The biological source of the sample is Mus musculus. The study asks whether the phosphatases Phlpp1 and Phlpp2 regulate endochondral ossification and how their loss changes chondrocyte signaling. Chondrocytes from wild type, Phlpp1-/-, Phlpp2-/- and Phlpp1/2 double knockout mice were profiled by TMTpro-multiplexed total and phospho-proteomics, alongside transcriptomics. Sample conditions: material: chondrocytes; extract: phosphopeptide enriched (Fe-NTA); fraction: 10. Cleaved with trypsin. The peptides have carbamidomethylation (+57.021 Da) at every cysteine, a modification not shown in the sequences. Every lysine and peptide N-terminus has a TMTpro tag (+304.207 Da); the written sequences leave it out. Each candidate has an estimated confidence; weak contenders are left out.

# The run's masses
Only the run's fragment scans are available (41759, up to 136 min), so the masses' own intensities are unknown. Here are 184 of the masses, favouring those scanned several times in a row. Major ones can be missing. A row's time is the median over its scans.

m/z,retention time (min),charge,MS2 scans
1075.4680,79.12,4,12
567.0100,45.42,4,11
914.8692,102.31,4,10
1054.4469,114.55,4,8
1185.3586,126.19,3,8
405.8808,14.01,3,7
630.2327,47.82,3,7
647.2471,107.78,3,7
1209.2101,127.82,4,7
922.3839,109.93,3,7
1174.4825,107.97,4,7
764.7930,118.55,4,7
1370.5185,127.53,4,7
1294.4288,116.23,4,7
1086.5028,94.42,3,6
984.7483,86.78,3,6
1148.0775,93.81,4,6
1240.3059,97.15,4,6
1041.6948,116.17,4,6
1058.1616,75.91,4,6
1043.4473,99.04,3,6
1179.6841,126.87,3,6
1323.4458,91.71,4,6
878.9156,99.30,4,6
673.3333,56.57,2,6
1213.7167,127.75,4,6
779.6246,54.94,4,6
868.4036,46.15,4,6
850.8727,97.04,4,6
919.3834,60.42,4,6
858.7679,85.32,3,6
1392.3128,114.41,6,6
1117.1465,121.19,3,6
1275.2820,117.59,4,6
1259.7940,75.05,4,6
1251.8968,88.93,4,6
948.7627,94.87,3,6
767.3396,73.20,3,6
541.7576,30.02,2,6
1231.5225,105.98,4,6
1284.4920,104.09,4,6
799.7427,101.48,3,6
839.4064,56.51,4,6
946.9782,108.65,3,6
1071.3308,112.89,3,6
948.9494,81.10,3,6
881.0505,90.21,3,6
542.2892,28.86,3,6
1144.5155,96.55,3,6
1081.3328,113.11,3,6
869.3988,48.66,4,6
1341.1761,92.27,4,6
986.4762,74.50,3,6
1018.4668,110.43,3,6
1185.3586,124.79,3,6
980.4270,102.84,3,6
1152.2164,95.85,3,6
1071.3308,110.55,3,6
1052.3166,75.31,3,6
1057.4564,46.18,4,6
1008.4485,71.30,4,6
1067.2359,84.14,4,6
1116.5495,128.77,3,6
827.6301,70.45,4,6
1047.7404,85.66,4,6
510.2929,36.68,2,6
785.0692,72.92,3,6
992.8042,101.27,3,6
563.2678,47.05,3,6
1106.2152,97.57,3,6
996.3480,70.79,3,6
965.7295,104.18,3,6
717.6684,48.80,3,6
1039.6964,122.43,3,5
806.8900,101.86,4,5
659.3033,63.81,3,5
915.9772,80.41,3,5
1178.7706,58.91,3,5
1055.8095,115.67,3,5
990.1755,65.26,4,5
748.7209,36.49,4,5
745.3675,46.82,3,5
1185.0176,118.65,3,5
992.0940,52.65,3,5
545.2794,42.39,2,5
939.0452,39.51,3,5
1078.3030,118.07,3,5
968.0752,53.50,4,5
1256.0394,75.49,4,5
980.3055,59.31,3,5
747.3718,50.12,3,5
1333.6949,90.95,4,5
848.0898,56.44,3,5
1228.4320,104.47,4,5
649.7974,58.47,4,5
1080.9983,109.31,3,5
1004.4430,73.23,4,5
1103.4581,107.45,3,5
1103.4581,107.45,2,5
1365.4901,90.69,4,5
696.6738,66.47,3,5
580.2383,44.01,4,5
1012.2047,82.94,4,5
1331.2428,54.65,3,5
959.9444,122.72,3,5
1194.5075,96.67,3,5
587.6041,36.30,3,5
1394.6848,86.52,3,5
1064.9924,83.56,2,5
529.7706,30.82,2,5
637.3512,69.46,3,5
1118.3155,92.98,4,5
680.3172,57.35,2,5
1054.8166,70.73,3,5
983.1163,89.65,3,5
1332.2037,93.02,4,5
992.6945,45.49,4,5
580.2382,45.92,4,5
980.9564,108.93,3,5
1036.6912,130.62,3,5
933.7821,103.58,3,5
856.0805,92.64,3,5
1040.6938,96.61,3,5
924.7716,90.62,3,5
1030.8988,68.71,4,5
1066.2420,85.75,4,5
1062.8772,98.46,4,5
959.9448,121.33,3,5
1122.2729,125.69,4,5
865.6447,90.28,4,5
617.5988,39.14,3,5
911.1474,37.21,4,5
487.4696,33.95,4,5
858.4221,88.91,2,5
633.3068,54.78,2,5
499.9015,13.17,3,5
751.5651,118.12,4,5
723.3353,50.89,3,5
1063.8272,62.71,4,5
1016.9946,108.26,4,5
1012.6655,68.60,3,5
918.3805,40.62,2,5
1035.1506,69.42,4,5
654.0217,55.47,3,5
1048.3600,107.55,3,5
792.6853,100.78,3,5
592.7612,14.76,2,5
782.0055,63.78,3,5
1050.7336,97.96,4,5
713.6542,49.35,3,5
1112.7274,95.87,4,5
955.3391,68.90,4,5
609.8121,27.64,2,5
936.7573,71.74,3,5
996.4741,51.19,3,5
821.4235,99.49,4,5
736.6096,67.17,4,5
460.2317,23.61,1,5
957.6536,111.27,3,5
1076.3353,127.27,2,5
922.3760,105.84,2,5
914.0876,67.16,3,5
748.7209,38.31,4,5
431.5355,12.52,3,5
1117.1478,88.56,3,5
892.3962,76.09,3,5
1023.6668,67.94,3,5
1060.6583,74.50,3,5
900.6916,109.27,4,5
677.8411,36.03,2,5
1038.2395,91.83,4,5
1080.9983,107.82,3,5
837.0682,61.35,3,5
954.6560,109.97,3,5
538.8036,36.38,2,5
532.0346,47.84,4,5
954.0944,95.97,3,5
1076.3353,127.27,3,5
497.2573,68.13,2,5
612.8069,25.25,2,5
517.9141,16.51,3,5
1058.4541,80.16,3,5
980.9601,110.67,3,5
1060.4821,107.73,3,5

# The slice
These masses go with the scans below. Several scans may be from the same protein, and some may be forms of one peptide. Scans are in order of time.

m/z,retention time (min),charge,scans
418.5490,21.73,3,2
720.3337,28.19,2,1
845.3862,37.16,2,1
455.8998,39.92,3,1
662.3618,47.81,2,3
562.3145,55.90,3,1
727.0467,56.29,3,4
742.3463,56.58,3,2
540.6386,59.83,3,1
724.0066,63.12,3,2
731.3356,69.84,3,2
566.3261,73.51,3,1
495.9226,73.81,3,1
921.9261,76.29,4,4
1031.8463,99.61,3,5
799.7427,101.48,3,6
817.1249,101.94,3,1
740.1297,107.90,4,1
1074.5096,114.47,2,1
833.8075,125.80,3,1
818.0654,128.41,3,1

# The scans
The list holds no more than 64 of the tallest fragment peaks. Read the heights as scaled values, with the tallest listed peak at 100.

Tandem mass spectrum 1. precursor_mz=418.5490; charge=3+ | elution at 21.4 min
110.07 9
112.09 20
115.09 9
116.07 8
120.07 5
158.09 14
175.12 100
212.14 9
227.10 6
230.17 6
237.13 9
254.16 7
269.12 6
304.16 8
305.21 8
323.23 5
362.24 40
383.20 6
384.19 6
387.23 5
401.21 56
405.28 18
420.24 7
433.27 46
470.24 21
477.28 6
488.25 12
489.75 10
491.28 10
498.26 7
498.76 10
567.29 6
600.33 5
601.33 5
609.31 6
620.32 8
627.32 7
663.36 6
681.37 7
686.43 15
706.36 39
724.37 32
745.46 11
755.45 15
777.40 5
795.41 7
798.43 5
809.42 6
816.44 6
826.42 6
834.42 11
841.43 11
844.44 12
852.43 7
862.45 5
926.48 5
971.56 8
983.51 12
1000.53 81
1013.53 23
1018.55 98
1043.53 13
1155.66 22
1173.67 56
Interpreted peaks: 112.09 = imm R-NH3 | 158.09 = y1-NH3 | 175.12 = y1 | 304.16 = y2 | 305.21 = whole tag | 362.24 = b1 | 383.20 = y3-H2O | 384.19 = y3-NH3 | 401.21 = y3 | 405.28 = a2 | 433.27 = b2 | 470.24 = y4-H3PO4 | 491.28 = b7-H3PO4^2 | 627.32 = prec^2 | 686.43 = b4 | 755.45 = b5-H3PO4
Candidate: GAPRS(ph)PER (confidence 0.99)

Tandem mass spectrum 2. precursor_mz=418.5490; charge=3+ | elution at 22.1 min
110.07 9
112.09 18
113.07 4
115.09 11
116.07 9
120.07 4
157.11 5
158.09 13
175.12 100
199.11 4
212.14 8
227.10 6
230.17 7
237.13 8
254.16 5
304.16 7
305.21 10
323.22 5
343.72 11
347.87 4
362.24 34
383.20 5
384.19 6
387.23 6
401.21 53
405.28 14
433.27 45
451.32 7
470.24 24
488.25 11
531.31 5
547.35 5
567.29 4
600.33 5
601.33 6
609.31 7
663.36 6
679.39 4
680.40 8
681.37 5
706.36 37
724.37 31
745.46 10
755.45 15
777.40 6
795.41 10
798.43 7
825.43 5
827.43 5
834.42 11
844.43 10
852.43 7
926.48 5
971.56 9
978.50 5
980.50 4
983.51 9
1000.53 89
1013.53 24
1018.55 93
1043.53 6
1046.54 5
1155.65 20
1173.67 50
Same precursor as scan 1. The peaks in common include scan 1's b1, b2, y1, y2 and y3.
Interpreted peaks: 112.09 = imm R-NH3 | 157.11 = y1-H2O | 158.09 = y1-NH3 | 175.12 = y1 | 304.16 = y2 | 305.21 = whole tag | 343.72 = b4^2 | 362.24 = b1 | 383.20 = y3-H2O | 384.19 = y3-NH3 | 401.21 = y3 | 405.28 = a2 | 433.27 = b2 | 470.24 = y4-H3PO4 | 755.45 = b5-H3PO4
Candidate: GAPRS(ph)PER (confidence 0.99)

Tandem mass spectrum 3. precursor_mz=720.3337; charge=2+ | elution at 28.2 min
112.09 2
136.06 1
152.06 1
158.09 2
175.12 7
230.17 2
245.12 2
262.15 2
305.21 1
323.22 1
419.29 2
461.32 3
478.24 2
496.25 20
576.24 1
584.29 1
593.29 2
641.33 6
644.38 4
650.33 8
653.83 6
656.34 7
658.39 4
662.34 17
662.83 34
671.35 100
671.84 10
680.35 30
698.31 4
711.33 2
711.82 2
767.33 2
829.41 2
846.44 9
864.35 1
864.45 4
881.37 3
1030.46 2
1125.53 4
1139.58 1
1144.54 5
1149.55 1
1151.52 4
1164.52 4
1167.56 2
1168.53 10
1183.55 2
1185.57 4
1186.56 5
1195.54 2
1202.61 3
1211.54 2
Interpreted peaks: 112.09 = imm R-NH3 | 158.09 = y1-NH3 | 175.12 = y1 | 245.12 = y2-NH3 | 262.15 = y2 | 305.21 = whole tag | 461.32 = b1 | 478.24 = y4-H2O | 496.25 = y4 | 584.29 = b8-H3PO4^2 | 644.38 = b3-H3PO4 | 671.35 = prec-H3PO4^2 | 698.31 = y6 | 711.33 = prec-H2O^2 | 711.82 = prec-NH3^2 | 767.33 = y7-H3PO4 | 846.44 = b5-H3PO4 | 881.37 = y8-H3PO4
Candidate: RNS(ph)SDSFSR (confidence 0.95)

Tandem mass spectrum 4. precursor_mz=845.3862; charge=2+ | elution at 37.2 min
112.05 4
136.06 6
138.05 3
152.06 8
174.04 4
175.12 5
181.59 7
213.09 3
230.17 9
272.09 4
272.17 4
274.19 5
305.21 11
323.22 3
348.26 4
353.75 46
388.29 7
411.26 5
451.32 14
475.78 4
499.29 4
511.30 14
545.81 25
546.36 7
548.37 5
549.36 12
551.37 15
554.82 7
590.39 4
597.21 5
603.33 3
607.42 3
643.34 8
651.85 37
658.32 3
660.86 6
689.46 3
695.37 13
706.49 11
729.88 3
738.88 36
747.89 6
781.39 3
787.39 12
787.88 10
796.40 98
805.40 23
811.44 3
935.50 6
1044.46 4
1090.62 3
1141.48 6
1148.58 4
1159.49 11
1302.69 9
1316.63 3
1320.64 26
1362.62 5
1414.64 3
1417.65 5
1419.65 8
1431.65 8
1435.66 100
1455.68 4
Interpreted peaks: no ion series assigned
Candidate: no reliable match

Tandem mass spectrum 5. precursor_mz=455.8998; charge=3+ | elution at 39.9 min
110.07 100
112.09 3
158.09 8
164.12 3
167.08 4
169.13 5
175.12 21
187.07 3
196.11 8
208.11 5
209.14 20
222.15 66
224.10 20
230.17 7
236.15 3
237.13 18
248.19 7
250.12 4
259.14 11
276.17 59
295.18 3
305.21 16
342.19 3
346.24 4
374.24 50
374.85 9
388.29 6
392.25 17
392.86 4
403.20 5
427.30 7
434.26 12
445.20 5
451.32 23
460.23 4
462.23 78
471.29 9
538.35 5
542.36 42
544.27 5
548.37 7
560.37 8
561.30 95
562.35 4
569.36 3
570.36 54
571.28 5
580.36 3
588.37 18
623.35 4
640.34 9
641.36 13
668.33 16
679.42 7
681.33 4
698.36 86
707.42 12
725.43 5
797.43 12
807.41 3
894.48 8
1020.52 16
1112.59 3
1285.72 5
Interpreted peaks: 110.07 = imm H | 112.09 = imm R-NH3 | 158.09 = y1-NH3 | 175.12 = y1 | 187.07 = int. GE | 209.14 = int. VH-CO | 237.13 = int. VH | 259.14 = y2-NH3 | 276.17 = y2 | 305.21 = whole tag | 403.20 = b4^2 | 445.20 = y4-NH3 | 462.23 = y4 | 471.29 = b2-H3PO4 | 544.27 = y5-NH3 | 561.30 = y5 | 570.36 = b3-H3PO4 | 640.34 = a3 | 668.33 = b3 | 681.33 = y6-NH3 | 698.36 = y6 | 707.42 = b4-H3PO4 | 797.43 = y7 | 894.48 = y8
Candidate: S(ph)PVHVGETR (confidence 0.99)

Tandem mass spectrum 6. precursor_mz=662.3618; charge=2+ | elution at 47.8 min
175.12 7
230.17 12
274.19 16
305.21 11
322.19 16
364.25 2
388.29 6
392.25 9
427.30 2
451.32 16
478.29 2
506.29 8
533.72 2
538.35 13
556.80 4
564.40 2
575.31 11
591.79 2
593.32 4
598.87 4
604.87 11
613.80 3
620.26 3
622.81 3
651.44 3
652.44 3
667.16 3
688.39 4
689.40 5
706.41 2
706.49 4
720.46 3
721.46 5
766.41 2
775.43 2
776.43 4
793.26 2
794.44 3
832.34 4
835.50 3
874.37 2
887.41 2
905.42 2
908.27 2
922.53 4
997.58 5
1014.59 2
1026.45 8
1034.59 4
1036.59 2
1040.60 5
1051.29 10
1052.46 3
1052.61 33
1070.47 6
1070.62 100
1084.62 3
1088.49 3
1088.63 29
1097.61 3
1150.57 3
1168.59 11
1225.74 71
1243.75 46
Interpreted peaks: 305.21 = whole tag | 364.25 = a1 | 392.25 = b1 | 451.32 = y1 | 538.35 = y2 | 575.31 = b4-H3PO4 | 651.44 = y3 | 688.39 = b5-H3PO4 | 775.43 = b6-H3PO4
Candidate: SS(ph)GGLSK (confidence 0.50)

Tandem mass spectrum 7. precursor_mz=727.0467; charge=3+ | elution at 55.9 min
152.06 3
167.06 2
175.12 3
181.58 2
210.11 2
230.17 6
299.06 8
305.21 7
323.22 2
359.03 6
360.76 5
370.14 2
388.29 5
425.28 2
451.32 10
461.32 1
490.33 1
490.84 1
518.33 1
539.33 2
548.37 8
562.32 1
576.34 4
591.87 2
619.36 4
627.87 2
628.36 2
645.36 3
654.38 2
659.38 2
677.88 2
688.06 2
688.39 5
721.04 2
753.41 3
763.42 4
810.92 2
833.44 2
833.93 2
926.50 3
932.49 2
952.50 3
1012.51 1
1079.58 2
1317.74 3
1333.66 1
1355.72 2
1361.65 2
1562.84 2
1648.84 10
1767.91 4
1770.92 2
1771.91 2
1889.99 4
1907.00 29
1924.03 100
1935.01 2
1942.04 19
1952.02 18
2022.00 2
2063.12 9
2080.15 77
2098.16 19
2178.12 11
Interpreted peaks: 305.21 = whole tag | 360.76 = y3^2 | 425.28 = y4^2 | 451.32 = y1 | 461.32 = b1 | 539.33 = y6^2 | 576.34 = b2 | 645.36 = b3-H3PO4 | 654.38 = y8^2 | 721.04 = prec-H2O^3 | 753.41 = y10-H3PO4^2 | 810.92 = y11-H3PO4^2 | 1361.65 = b9-H3PO4
Candidate: RDS(ph)ETEVEELRK (confidence 0.90)

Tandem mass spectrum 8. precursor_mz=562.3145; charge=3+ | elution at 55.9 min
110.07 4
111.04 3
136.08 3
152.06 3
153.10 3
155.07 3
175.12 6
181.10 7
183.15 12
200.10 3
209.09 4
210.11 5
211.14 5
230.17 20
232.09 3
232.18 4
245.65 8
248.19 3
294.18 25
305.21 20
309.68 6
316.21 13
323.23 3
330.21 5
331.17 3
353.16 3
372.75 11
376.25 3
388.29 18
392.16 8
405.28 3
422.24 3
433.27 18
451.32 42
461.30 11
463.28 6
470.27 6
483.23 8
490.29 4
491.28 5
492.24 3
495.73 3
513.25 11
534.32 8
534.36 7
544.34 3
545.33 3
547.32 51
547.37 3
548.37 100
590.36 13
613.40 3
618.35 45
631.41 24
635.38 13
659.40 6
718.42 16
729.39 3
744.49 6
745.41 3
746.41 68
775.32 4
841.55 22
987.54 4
Interpreted peaks: 183.15 = int. PL-CO | 200.10 = int. AQ | 211.14 = int. PL | 305.21 = whole tag | 316.21 = y3-H3PO4^2 | 372.75 = y4-H3PO4^2 | 392.16 = int. PLT(ph) | 405.28 = a1 | 433.27 = b1 | 451.32 = y1 | 470.27 = y5^2 | 490.29 = b2 | 547.32 = b3 | 548.37 = y2 | 590.36 = a4 | 618.35 = b4 | 631.41 = y3-H3PO4 | 718.42 = a5 | 729.39 = y3 | 744.49 = y4-H3PO4 | 746.41 = b5 | 841.55 = y5-H3PO4
Candidate: QGGAQPLT(ph)PK (confidence 0.99)

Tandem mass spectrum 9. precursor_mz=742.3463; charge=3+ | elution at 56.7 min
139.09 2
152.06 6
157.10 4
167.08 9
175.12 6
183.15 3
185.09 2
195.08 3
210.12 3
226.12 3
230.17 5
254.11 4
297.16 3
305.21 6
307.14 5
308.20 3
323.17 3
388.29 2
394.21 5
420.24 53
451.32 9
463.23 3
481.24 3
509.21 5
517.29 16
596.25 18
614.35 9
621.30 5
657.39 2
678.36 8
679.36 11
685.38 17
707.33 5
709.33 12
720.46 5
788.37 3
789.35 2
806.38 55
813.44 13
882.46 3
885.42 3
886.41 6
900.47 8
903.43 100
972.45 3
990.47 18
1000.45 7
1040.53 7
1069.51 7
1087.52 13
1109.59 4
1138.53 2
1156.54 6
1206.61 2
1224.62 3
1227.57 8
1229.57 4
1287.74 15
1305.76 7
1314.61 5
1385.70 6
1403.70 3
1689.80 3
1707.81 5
Interpreted peaks: 157.10 = int. PS-CO | 167.08 = int. PS-H2O | 175.12 = y1 | 185.09 = int. PS | 226.12 = int. PAG | 297.16 = int. PAGA | 305.21 = whole tag | 308.20 = int. PPL | 323.17 = int. PPAG | 394.21 = int. PPAGA | 420.24 = b1 | 481.24 = int. PPAGAS | 509.21 = y4 | 517.29 = b2 | 596.25 = y5 | 614.35 = b3 | 657.39 = a4 | 685.38 = b4 | 709.33 = y6 | 788.37 = y7-H2O | 789.35 = y7-NH3 | 806.38 = y7 | 813.44 = b6 | 882.46 = b7-H2O | 885.42 = y8-H2O | 886.41 = y8-NH3 | 900.47 = b7 | 903.43 = y8 | 972.45 = y9-H2O | 990.47 = y9 | 1040.53 = b9-H3PO4 | 1069.51 = y10-H2O | 1087.52 = y10 | 1156.54 = y11-H3PO4 | 1224.62 = b11-H3PO4 | 1227.57 = y12-H3PO4 | 1314.61 = y13-H3PO4 | 1707.81 = y18-H3PO4
Candidate: DPPAGASAS(ph)PSPPLSSCSR (confidence 0.99)

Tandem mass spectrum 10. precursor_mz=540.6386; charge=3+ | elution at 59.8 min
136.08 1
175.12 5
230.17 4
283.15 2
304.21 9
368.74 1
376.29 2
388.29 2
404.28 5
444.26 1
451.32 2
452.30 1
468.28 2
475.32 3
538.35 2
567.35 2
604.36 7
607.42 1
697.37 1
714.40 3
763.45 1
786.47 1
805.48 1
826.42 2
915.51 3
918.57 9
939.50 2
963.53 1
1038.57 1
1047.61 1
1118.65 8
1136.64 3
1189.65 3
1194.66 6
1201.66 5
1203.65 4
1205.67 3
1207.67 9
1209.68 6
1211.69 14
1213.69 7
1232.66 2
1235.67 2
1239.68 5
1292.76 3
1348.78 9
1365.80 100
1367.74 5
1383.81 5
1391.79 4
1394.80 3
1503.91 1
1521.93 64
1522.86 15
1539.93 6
Interpreted peaks: 175.12 = y1 | 304.21 = y2^2 | 368.74 = y3^2 | 376.29 = a1 | 404.28 = b1 | 475.32 = b2 | 604.36 = b3 | 607.42 = y2 | 714.40 = b7-H2O^2 | 786.47 = b5-H3PO4 | 805.48 = y4-H3PO4 | 915.51 = b6-H3PO4 | 918.57 = y5-H3PO4 | 1047.61 = y6-H3PO4 | 1118.65 = y7-H3PO4
Candidate: VAELS(ph)EKR (confidence 0.98)

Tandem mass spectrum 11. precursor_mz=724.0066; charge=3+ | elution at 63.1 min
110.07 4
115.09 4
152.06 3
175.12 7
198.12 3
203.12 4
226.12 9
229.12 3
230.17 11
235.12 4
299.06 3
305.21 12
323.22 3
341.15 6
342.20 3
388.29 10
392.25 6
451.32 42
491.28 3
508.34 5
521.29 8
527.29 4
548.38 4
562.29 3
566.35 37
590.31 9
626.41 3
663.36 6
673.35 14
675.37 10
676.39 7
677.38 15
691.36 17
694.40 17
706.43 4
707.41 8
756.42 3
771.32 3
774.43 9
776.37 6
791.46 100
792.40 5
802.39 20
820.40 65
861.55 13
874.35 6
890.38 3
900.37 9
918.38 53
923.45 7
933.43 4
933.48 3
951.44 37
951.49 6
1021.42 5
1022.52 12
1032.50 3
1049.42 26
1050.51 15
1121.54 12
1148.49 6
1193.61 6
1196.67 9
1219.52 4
Interpreted peaks: 198.12 = int. PQ-CO | 226.12 = int. PQ | 305.21 = whole tag | 341.15 = int. PQD | 392.25 = b1 | 451.32 = y1 | 521.29 = b2 | 566.35 = y2 | 590.31 = b3-H3PO4 | 676.39 = y3-H2O | 677.38 = y3-NH3 | 694.40 = y3 | 771.32 = b4-H2O | 774.43 = y4-NH3 | 776.37 = y11-H3PO4^2 | 791.46 = y4 | 820.40 = b5-H3PO4 | 890.38 = a5 | 900.37 = b5-H2O | 918.38 = b5 | 933.48 = y5-H2O | 951.44 = b6-H3PO4 | 951.49 = y5 | 1021.42 = a6 | 1022.52 = y6 | 1049.42 = b6 | 1050.51 = b7-H3PO4 | 1121.54 = b8-H3PO4 | 1148.49 = b7 | 1219.52 = b8
Candidate: SES(ph)TEMVACPQDK (confidence 0.90) / SEST(ph)EMVACPQDK (confidence 0.05)
The doubt is over which residue is modified.

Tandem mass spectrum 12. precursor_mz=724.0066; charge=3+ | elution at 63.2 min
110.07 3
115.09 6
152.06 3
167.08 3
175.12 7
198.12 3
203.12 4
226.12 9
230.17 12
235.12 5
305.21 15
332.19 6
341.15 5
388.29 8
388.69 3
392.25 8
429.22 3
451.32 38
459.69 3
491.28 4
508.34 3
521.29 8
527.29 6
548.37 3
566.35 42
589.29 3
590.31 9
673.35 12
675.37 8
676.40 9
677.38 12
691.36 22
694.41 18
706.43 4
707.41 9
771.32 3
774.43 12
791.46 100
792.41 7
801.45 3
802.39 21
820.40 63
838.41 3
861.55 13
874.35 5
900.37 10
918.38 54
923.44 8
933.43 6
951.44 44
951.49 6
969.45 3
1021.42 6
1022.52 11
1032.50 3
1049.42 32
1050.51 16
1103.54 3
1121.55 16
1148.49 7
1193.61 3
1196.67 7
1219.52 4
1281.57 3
The same precursor as scan 11 and at about the same time. Shared peaks include scan 11's b7, b8, y1, y2, y3, y4, y5 and y6.
Interpreted peaks: 198.12 = int. PQ-CO | 226.12 = int. PQ | 305.21 = whole tag | 341.15 = int. PQD | 392.25 = b1 | 451.32 = y1 | 521.29 = b2 | 566.35 = y2 | 590.31 = b3-H3PO4 | 676.40 = y3-H2O | 677.38 = y3-NH3 | 694.41 = y3 | 771.32 = b4-H2O | 774.43 = y4-NH3 | 791.46 = y4 | 820.40 = b5-H3PO4 | 900.37 = b5-H2O | 918.38 = b5 | 951.44 = b6-H3PO4 | 951.49 = y5 | 1021.42 = a6 | 1022.52 = y6 | 1049.42 = b6 | 1050.51 = b7-H3PO4 | 1121.55 = b8-H3PO4 | 1148.49 = b7 | 1219.52 = b8 | 1281.57 = b9-H3PO4
Candidate: SES(ph)TEMVACPQDK (confidence 0.95)

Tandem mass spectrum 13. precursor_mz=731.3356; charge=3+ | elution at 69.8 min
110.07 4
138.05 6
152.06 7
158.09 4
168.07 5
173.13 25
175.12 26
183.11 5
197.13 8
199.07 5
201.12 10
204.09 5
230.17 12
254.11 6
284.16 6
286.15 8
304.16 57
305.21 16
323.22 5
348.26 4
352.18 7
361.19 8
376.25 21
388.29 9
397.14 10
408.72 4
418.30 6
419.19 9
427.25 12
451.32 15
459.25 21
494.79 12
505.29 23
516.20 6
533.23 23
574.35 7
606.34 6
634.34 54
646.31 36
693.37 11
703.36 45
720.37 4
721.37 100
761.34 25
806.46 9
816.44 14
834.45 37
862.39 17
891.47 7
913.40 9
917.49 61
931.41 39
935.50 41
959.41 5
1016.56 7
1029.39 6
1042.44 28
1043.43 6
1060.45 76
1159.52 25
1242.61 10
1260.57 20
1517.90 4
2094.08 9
Interpreted peaks: 158.09 = y1-NH3 | 173.13 = int. SL-CO | 175.12 = y1 | 183.11 = int. SL-H2O | 201.12 = int. SL | 286.15 = y2-H2O | 304.16 = y2 | 305.21 = whole tag | 348.26 = a1 | 376.25 = b1 | 419.19 = y3 | 505.29 = b2 | 516.20 = y4-NH3 | 533.23 = y4 | 606.34 = a3 | 634.34 = b3 | 646.31 = y5 | 693.37 = a4 | 703.36 = b4-H2O | 721.37 = b4 | 761.34 = y6 | 806.46 = a5 | 816.44 = b5-H2O | 834.45 = b5 | 862.39 = y7 | 917.49 = b6-H2O | 931.41 = y8-H3PO4 | 935.50 = b6 | 1016.56 = b7-H2O | 1029.39 = y8 | 1060.45 = y9-H3PO4 | 1159.52 = y10-H3PO4 | 1260.57 = y11-H3PO4
Candidate: AEESLTVES(ph)TDLNDER (confidence 0.98)

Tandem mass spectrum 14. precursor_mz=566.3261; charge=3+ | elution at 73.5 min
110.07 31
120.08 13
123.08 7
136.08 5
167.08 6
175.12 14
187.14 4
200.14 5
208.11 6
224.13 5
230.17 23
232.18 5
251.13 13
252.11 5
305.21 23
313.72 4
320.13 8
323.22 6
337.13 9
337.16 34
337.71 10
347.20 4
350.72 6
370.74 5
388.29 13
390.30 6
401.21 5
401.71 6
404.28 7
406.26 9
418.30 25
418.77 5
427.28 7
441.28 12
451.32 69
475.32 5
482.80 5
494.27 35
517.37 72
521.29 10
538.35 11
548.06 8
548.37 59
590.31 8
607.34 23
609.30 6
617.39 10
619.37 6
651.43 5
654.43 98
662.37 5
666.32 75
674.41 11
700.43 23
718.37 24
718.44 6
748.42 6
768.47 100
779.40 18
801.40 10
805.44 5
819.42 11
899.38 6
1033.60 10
Interpreted peaks: 110.07 = imm H | 252.11 = int. HN | 305.21 = whole tag | 390.30 = a1 | 418.30 = b1 | 441.28 = b5^2 | 451.32 = y1 | 482.80 = b6-H2O^2 | 517.37 = b2 | 548.37 = y2 | 617.39 = y3-H3PO4 | 654.43 = b3 | 718.44 = y4-H3PO4 | 768.47 = b4
Candidate: LVHNLTS(ph)PK (confidence 0.70) / LVHNLT(ph)SPK (confidence 0.25)
The doubt is over which residue is modified.

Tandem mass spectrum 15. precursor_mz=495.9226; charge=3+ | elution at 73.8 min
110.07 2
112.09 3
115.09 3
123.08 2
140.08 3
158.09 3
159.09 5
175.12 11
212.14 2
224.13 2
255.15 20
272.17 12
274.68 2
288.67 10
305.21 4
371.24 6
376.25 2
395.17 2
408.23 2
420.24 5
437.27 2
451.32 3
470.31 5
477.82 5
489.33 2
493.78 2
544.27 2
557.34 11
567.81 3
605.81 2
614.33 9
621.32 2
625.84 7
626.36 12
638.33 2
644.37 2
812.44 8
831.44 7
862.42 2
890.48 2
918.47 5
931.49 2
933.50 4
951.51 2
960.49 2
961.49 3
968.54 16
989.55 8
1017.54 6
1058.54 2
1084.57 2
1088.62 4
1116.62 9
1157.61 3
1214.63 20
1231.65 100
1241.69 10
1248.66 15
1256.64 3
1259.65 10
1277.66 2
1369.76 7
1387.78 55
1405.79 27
Interpreted peaks: 112.09 = imm R-NH3 | 158.09 = y1-NH3 | 159.09 = imm W | 175.12 = y1 | 255.15 = y2-NH3 | 272.17 = y2 | 288.67 = b2^2 | 305.21 = whole tag | 371.24 = y3 | 420.24 = b1 | 470.31 = y4 | 557.34 = y5 | 626.36 = y6-H3PO4 | 812.44 = y7-H3PO4 | 831.44 = b4-H3PO4 | 918.47 = b5-H3PO4 | 968.54 = y8-H3PO4 | 1017.54 = b6-H3PO4 | 1116.62 = b7-H3PO4
Candidate: DRWS(ph)SVVPR (confidence 0.95)

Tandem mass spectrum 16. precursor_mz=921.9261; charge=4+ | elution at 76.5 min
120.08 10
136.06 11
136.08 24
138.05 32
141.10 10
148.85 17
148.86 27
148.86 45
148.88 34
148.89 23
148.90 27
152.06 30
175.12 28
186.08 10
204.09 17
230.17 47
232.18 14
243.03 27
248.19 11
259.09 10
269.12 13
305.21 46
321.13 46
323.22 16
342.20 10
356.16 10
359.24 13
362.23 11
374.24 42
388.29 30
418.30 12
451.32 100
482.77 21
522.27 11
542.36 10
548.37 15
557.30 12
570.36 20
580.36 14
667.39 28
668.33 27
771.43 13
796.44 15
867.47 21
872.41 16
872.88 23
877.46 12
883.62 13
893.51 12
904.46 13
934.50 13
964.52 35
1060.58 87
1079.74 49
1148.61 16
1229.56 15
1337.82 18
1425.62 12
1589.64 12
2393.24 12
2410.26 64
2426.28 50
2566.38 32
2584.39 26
Interpreted peaks: 136.08 = imm Y | 269.12 = int. PGN | 305.21 = whole tag | 356.16 = int. PGNS | 451.32 = y1 | 482.77 = y6^2 | 570.36 = b3-H3PO4 | 580.36 = y2 | 667.39 = y3 | 668.33 = b3 | 771.43 = b5-H3PO4 | 796.44 = y4 | 867.47 = y5 | 934.50 = b6-H3PO4 | 964.52 = y6 | 1148.61 = y8 | 1425.62 = b10-H3PO4
Candidate: S(ph)PVSNYSECDAPGNSNSSVSISPPAESEK (confidence 0.90)

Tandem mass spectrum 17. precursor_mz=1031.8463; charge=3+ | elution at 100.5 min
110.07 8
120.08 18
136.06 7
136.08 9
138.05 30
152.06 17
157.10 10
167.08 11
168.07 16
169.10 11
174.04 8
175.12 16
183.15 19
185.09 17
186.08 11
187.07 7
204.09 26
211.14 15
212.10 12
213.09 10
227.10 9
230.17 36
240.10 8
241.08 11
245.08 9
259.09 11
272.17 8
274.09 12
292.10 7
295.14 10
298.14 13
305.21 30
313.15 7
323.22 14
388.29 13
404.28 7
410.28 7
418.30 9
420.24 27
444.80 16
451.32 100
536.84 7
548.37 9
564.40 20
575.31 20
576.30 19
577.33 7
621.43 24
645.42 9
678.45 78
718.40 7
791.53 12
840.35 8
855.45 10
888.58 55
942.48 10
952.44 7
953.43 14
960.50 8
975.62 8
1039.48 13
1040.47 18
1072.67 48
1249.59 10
Interpreted peaks: 120.08 = imm F | 157.10 = int. PS-CO | 167.08 = int. PS-H2O | 183.15 = int. PL-CO | 185.09 = int. PS | 211.14 = int. PL | 212.10 = int. PN | 295.14 = int. PNT-H2O | 305.21 = whole tag | 313.15 = int. PNT | 420.24 = b1 | 444.80 = y6^2 | 451.32 = y1 | 536.84 = y8^2 | 564.40 = y2 | 576.30 = b3-H3PO4 | 621.43 = y3 | 678.45 = y4 | 791.53 = y5 | 840.35 = b5-H2O | 888.58 = y6 | 953.43 = b6-H2O | 960.50 = b7-H3PO4 | 975.62 = y7 | 1040.47 = b7-H2O | 1072.67 = y8
Candidate: N(deam)SS(ph)PSISPNTSFASDGSPSPLGGIK (confidence 0.90)

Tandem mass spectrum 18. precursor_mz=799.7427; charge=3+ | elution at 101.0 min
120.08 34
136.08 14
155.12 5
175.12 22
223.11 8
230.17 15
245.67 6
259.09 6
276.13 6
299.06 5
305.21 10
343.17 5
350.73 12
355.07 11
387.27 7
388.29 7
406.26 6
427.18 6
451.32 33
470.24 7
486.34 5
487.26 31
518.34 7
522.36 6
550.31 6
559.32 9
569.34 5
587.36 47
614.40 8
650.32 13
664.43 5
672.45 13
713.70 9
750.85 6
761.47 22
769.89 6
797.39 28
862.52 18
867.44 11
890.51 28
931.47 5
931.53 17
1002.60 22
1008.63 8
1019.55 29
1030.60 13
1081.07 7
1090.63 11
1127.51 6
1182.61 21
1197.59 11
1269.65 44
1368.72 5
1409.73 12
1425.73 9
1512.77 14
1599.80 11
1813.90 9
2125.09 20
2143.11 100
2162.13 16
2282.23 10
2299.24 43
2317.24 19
Interpreted peaks: 120.08 = imm F | 136.08 = imm Y | 175.12 = y1 | 259.09 = int. EE | 276.13 = int. FQ | 305.21 = whole tag | 343.17 = b3^2 | 350.73 = b4-H3PO4^2 | 387.27 = y3 | 486.34 = y4 | 518.34 = b2 | 559.32 = b9-H3PO4^2 | 587.36 = b3-H3PO4 | 614.40 = y5 | 761.47 = y6 | 769.89 = b12-H3PO4^2 | 867.44 = b5-H2O | 890.51 = y7 | 931.53 = b7-H3PO4 | 1019.55 = y8 | 1030.60 = b8-H3PO4 | 1182.61 = y9 | 1197.59 = b9-H2O | 1269.65 = y10 | 1368.72 = y11 | 1409.73 = b11-H3PO4 | 1425.73 = y12 | 1512.77 = y13 | 1599.80 = y14 | 1813.90 = b14-H3PO4
Candidate: RGS(ph)ISSGVSYEEFQVLVR (confidence 0.99)

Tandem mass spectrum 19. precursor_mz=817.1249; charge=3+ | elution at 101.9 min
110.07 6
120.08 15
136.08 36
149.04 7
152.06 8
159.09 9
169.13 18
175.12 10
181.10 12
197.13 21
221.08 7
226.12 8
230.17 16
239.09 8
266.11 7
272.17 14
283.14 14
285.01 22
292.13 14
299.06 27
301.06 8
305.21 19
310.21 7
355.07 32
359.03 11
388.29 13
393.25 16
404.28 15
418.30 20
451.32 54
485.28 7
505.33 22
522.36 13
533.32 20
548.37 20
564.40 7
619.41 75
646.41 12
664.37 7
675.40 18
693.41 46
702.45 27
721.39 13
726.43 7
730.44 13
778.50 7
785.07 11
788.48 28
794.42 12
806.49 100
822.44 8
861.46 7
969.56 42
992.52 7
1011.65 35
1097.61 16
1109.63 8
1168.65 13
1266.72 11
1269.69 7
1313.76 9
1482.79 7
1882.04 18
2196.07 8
Interpreted peaks: 136.08 = imm Y | 169.13 = int. PV-CO | 197.13 = int. PV | 292.13 = int. YQ | 305.21 = whole tag | 310.21 = y3^2 | 418.30 = b1 | 451.32 = y1 | 505.33 = b2 | 522.36 = y2 | 619.41 = y3 | 675.40 = b4-H2O | 693.41 = b4 | 702.45 = y4-H3PO4 | 778.50 = a5 | 788.48 = b5-H2O | 806.49 = b5 | 822.44 = y12^2 | 969.56 = b6 | 1011.65 = y7-H3PO4 | 1097.61 = b7 | 1109.63 = y7 | 1168.65 = b8 | 1269.69 = b9
Candidate: ISSTLYQATAPVLT(ph)PAK (confidence 0.99)

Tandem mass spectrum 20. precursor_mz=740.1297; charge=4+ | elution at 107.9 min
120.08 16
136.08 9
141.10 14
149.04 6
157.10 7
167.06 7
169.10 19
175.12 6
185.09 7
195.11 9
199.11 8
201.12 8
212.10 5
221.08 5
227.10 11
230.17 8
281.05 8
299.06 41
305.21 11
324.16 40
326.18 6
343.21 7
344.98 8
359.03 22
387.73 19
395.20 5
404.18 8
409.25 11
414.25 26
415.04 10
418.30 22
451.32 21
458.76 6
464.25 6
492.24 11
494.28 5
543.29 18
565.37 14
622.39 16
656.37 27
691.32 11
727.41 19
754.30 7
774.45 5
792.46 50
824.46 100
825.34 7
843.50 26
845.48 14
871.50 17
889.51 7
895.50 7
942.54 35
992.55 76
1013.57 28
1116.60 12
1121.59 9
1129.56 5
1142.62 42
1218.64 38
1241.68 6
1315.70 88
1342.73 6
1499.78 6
Interpreted peaks: 120.08 = imm F | 141.10 = int. PA-CO | 157.10 = int. PS-CO | 169.10 = int. PA | 175.12 = y1 | 185.09 = int. PS | 195.11 = int. PP | 199.11 = int. TP | 201.12 = int. VT | 227.10 = int. PE | 305.21 = whole tag | 324.16 = int. PPE | 326.18 = y3-NH3 | 343.21 = y3 | 414.25 = y4 | 418.30 = b1 | 492.24 = int. PPEPA | 543.29 = y5 | 565.37 = b2 | 622.39 = b3 | 656.37 = y6 | 727.41 = y7 | 792.46 = b5-H3PO4 | 824.46 = y8 | 889.51 = b6-H3PO4 | 895.50 = y9 | 992.55 = y10 | 1121.59 = y11 | 1129.56 = b8 | 1218.64 = y12 | 1315.70 = y13 | 1499.78 = y15
Candidate: LFGTS(ph)PAAEVTPSPPEPAPALEAPAR (confidence 0.65) / LFGT(ph)SPAAEVTPSPPEPAPALEAPAR (confidence 0.35)
The doubt is over which residue is modified.

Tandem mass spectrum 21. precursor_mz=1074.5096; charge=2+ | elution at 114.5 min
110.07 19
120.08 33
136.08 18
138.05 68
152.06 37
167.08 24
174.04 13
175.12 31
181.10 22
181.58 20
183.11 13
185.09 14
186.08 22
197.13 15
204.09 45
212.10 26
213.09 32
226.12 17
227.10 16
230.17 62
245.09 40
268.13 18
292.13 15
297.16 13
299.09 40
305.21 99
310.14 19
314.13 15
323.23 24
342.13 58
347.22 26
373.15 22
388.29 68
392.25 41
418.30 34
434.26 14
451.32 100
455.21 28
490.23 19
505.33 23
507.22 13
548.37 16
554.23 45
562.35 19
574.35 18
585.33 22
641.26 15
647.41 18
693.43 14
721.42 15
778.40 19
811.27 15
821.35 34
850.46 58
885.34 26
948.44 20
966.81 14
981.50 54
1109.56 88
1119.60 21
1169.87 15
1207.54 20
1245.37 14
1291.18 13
Interpreted peaks: no ion series assigned
Candidate: none found

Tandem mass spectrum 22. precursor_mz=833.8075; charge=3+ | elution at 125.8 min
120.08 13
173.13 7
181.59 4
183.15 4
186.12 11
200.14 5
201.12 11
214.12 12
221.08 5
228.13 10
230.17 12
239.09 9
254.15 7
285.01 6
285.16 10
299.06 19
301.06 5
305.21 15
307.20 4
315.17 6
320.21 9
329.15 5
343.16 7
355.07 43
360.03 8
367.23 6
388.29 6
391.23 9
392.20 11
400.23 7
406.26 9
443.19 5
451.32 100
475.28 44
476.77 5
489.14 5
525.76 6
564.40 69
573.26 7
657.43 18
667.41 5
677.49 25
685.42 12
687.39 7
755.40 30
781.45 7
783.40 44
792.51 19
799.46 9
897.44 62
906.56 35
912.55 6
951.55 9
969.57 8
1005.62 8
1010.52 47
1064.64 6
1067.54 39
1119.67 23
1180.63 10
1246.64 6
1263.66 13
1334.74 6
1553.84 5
Interpreted peaks: 173.13 = int. TV-CO | 186.12 = int. VN-CO | 200.14 = int. IN-CO | 201.12 = int. TV | 214.12 = int. VN | 228.13 = int. IN | 285.16 = int. NLG | 305.21 = whole tag | 315.17 = int. TVN | 329.15 = int. VND | 343.16 = int. NDL | 406.26 = b1 | 443.19 = int. NVND | 451.32 = y1 | 475.28 = b2-H3PO4 | 564.40 = y2 | 573.26 = b2 | 677.49 = y3 | 685.42 = b4-H3PO4 | 755.40 = a4 | 783.40 = b4 | 792.51 = y4 | 799.46 = b5-H3PO4 | 897.44 = b5 | 906.56 = y5 | 912.55 = b6-H3PO4 | 969.57 = b7-H3PO4 | 1005.62 = y6 | 1010.52 = b6 | 1067.54 = b7 | 1119.67 = y7 | 1180.63 = b8 | 1263.66 = b9-H2O
Candidate: TS(ph)PINLGLTVNVNDLLK (confidence 0.99)

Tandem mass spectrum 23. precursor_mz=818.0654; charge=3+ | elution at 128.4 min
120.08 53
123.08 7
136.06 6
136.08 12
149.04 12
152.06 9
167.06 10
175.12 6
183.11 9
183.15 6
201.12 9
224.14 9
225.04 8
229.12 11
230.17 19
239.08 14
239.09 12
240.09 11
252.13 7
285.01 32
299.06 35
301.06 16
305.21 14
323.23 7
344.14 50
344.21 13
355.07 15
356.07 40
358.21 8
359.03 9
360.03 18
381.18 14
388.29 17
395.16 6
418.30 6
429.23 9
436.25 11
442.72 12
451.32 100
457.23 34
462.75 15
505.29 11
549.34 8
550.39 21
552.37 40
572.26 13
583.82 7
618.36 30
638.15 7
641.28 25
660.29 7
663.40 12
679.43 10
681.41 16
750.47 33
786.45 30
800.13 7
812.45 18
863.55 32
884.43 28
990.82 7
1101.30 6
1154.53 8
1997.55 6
Interpreted peaks: 120.08 = imm F | 305.21 = whole tag | 436.25 = b1 | 451.32 = y1 | 549.34 = b2 | 552.37 = y2 | 618.36 = b3-H3PO4 | 663.40 = y3-H2O | 681.41 = y3 | 786.45 = b5-H3PO4 | 812.45 = y4 | 884.43 = b5
Candidate: MLS(ph)PASS(ph)LELFMETK (confidence 0.65) / MLS(ph)PAS(ph)SLELFMETK (confidence 0.30)
The doubt is over which residue is modified.

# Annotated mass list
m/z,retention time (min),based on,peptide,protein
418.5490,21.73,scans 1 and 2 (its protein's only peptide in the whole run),GAPRS(ph)PER,Ddhd1 (rests on one peptide)
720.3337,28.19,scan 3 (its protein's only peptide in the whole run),RNS(ph)SDSFSR,Ttc14 (rests on one peptide)
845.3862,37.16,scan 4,unknown,-
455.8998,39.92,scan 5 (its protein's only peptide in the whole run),S(ph)PVHVGETR,Trim24 (rests on one peptide)
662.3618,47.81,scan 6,SS(ph)GGLSK (uncertain),"Hspa9 (or a close relative), if the peptide is right"
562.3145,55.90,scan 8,QGGAQPLT(ph)PK,Trim56
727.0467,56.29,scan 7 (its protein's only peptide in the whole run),RDS(ph)ETEVEELRK,Oxr1 (rests on one peptide)
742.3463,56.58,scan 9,DPPAGASAS(ph)PSPPLSSCSR,Pkd2
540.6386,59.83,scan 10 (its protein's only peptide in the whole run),VAELS(ph)EKR,Chsy3 (rests on one peptide)
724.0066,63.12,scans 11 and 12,SES(ph)TEMVACPQDK,Hivep2
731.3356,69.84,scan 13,AEESLTVES(ph)TDLNDER,Scaf11
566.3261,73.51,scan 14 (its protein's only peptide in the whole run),LVHNLTS(ph)PK (site uncertain),Vps13b (rests on one peptide)
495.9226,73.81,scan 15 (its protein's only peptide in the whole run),DRWS(ph)SVVPR,Trpv4 (rests on one peptide)
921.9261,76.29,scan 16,S(ph)PVSNYSECDAPGNSNSSVSISPPAESEK,Scaf11
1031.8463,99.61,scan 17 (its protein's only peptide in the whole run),N(deam)SS(ph)PSISPNTSFASDGSPSPLGGIK,Xrn2 (rests on one peptide)
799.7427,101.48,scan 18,RGS(ph)ISSGVSYEEFQVLVR,Pkd2
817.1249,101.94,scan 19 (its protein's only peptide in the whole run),ISSTLYQATAPVLT(ph)PAK,Krtcap2 (rests on one peptide)
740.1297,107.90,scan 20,LFGTS(ph)PAAEVTPSPPEPAPALEAPAR (site uncertain),Rabl6
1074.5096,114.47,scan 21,unknown,-
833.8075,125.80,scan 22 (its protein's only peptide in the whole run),TS(ph)PINLGLTVNVNDLLK,Tob1 (rests on one peptide)
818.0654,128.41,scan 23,MLS(ph)PASS(ph)LELFMETK (site uncertain),Hivep2

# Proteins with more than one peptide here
- Scans 9 and 18: 2 peptides of Polycystin-2 (Pkd2, O35245). These scans cover residues 62-80 and 825-842 of its 966 residues.
- Scans 11, 12 and 23: 2 peptides of Transcription factor HIVEP2 (Hivep2, Q3UHF7). These scans cover residues 809-821 and 1429-1443 of its 2430 residues.
- Scans 13 and 16: 2 peptides of MKIAA3013 protein (Scaf11, Q6ZPE9). These scans cover residues 363-391 and 596-611 of its 1461 residues.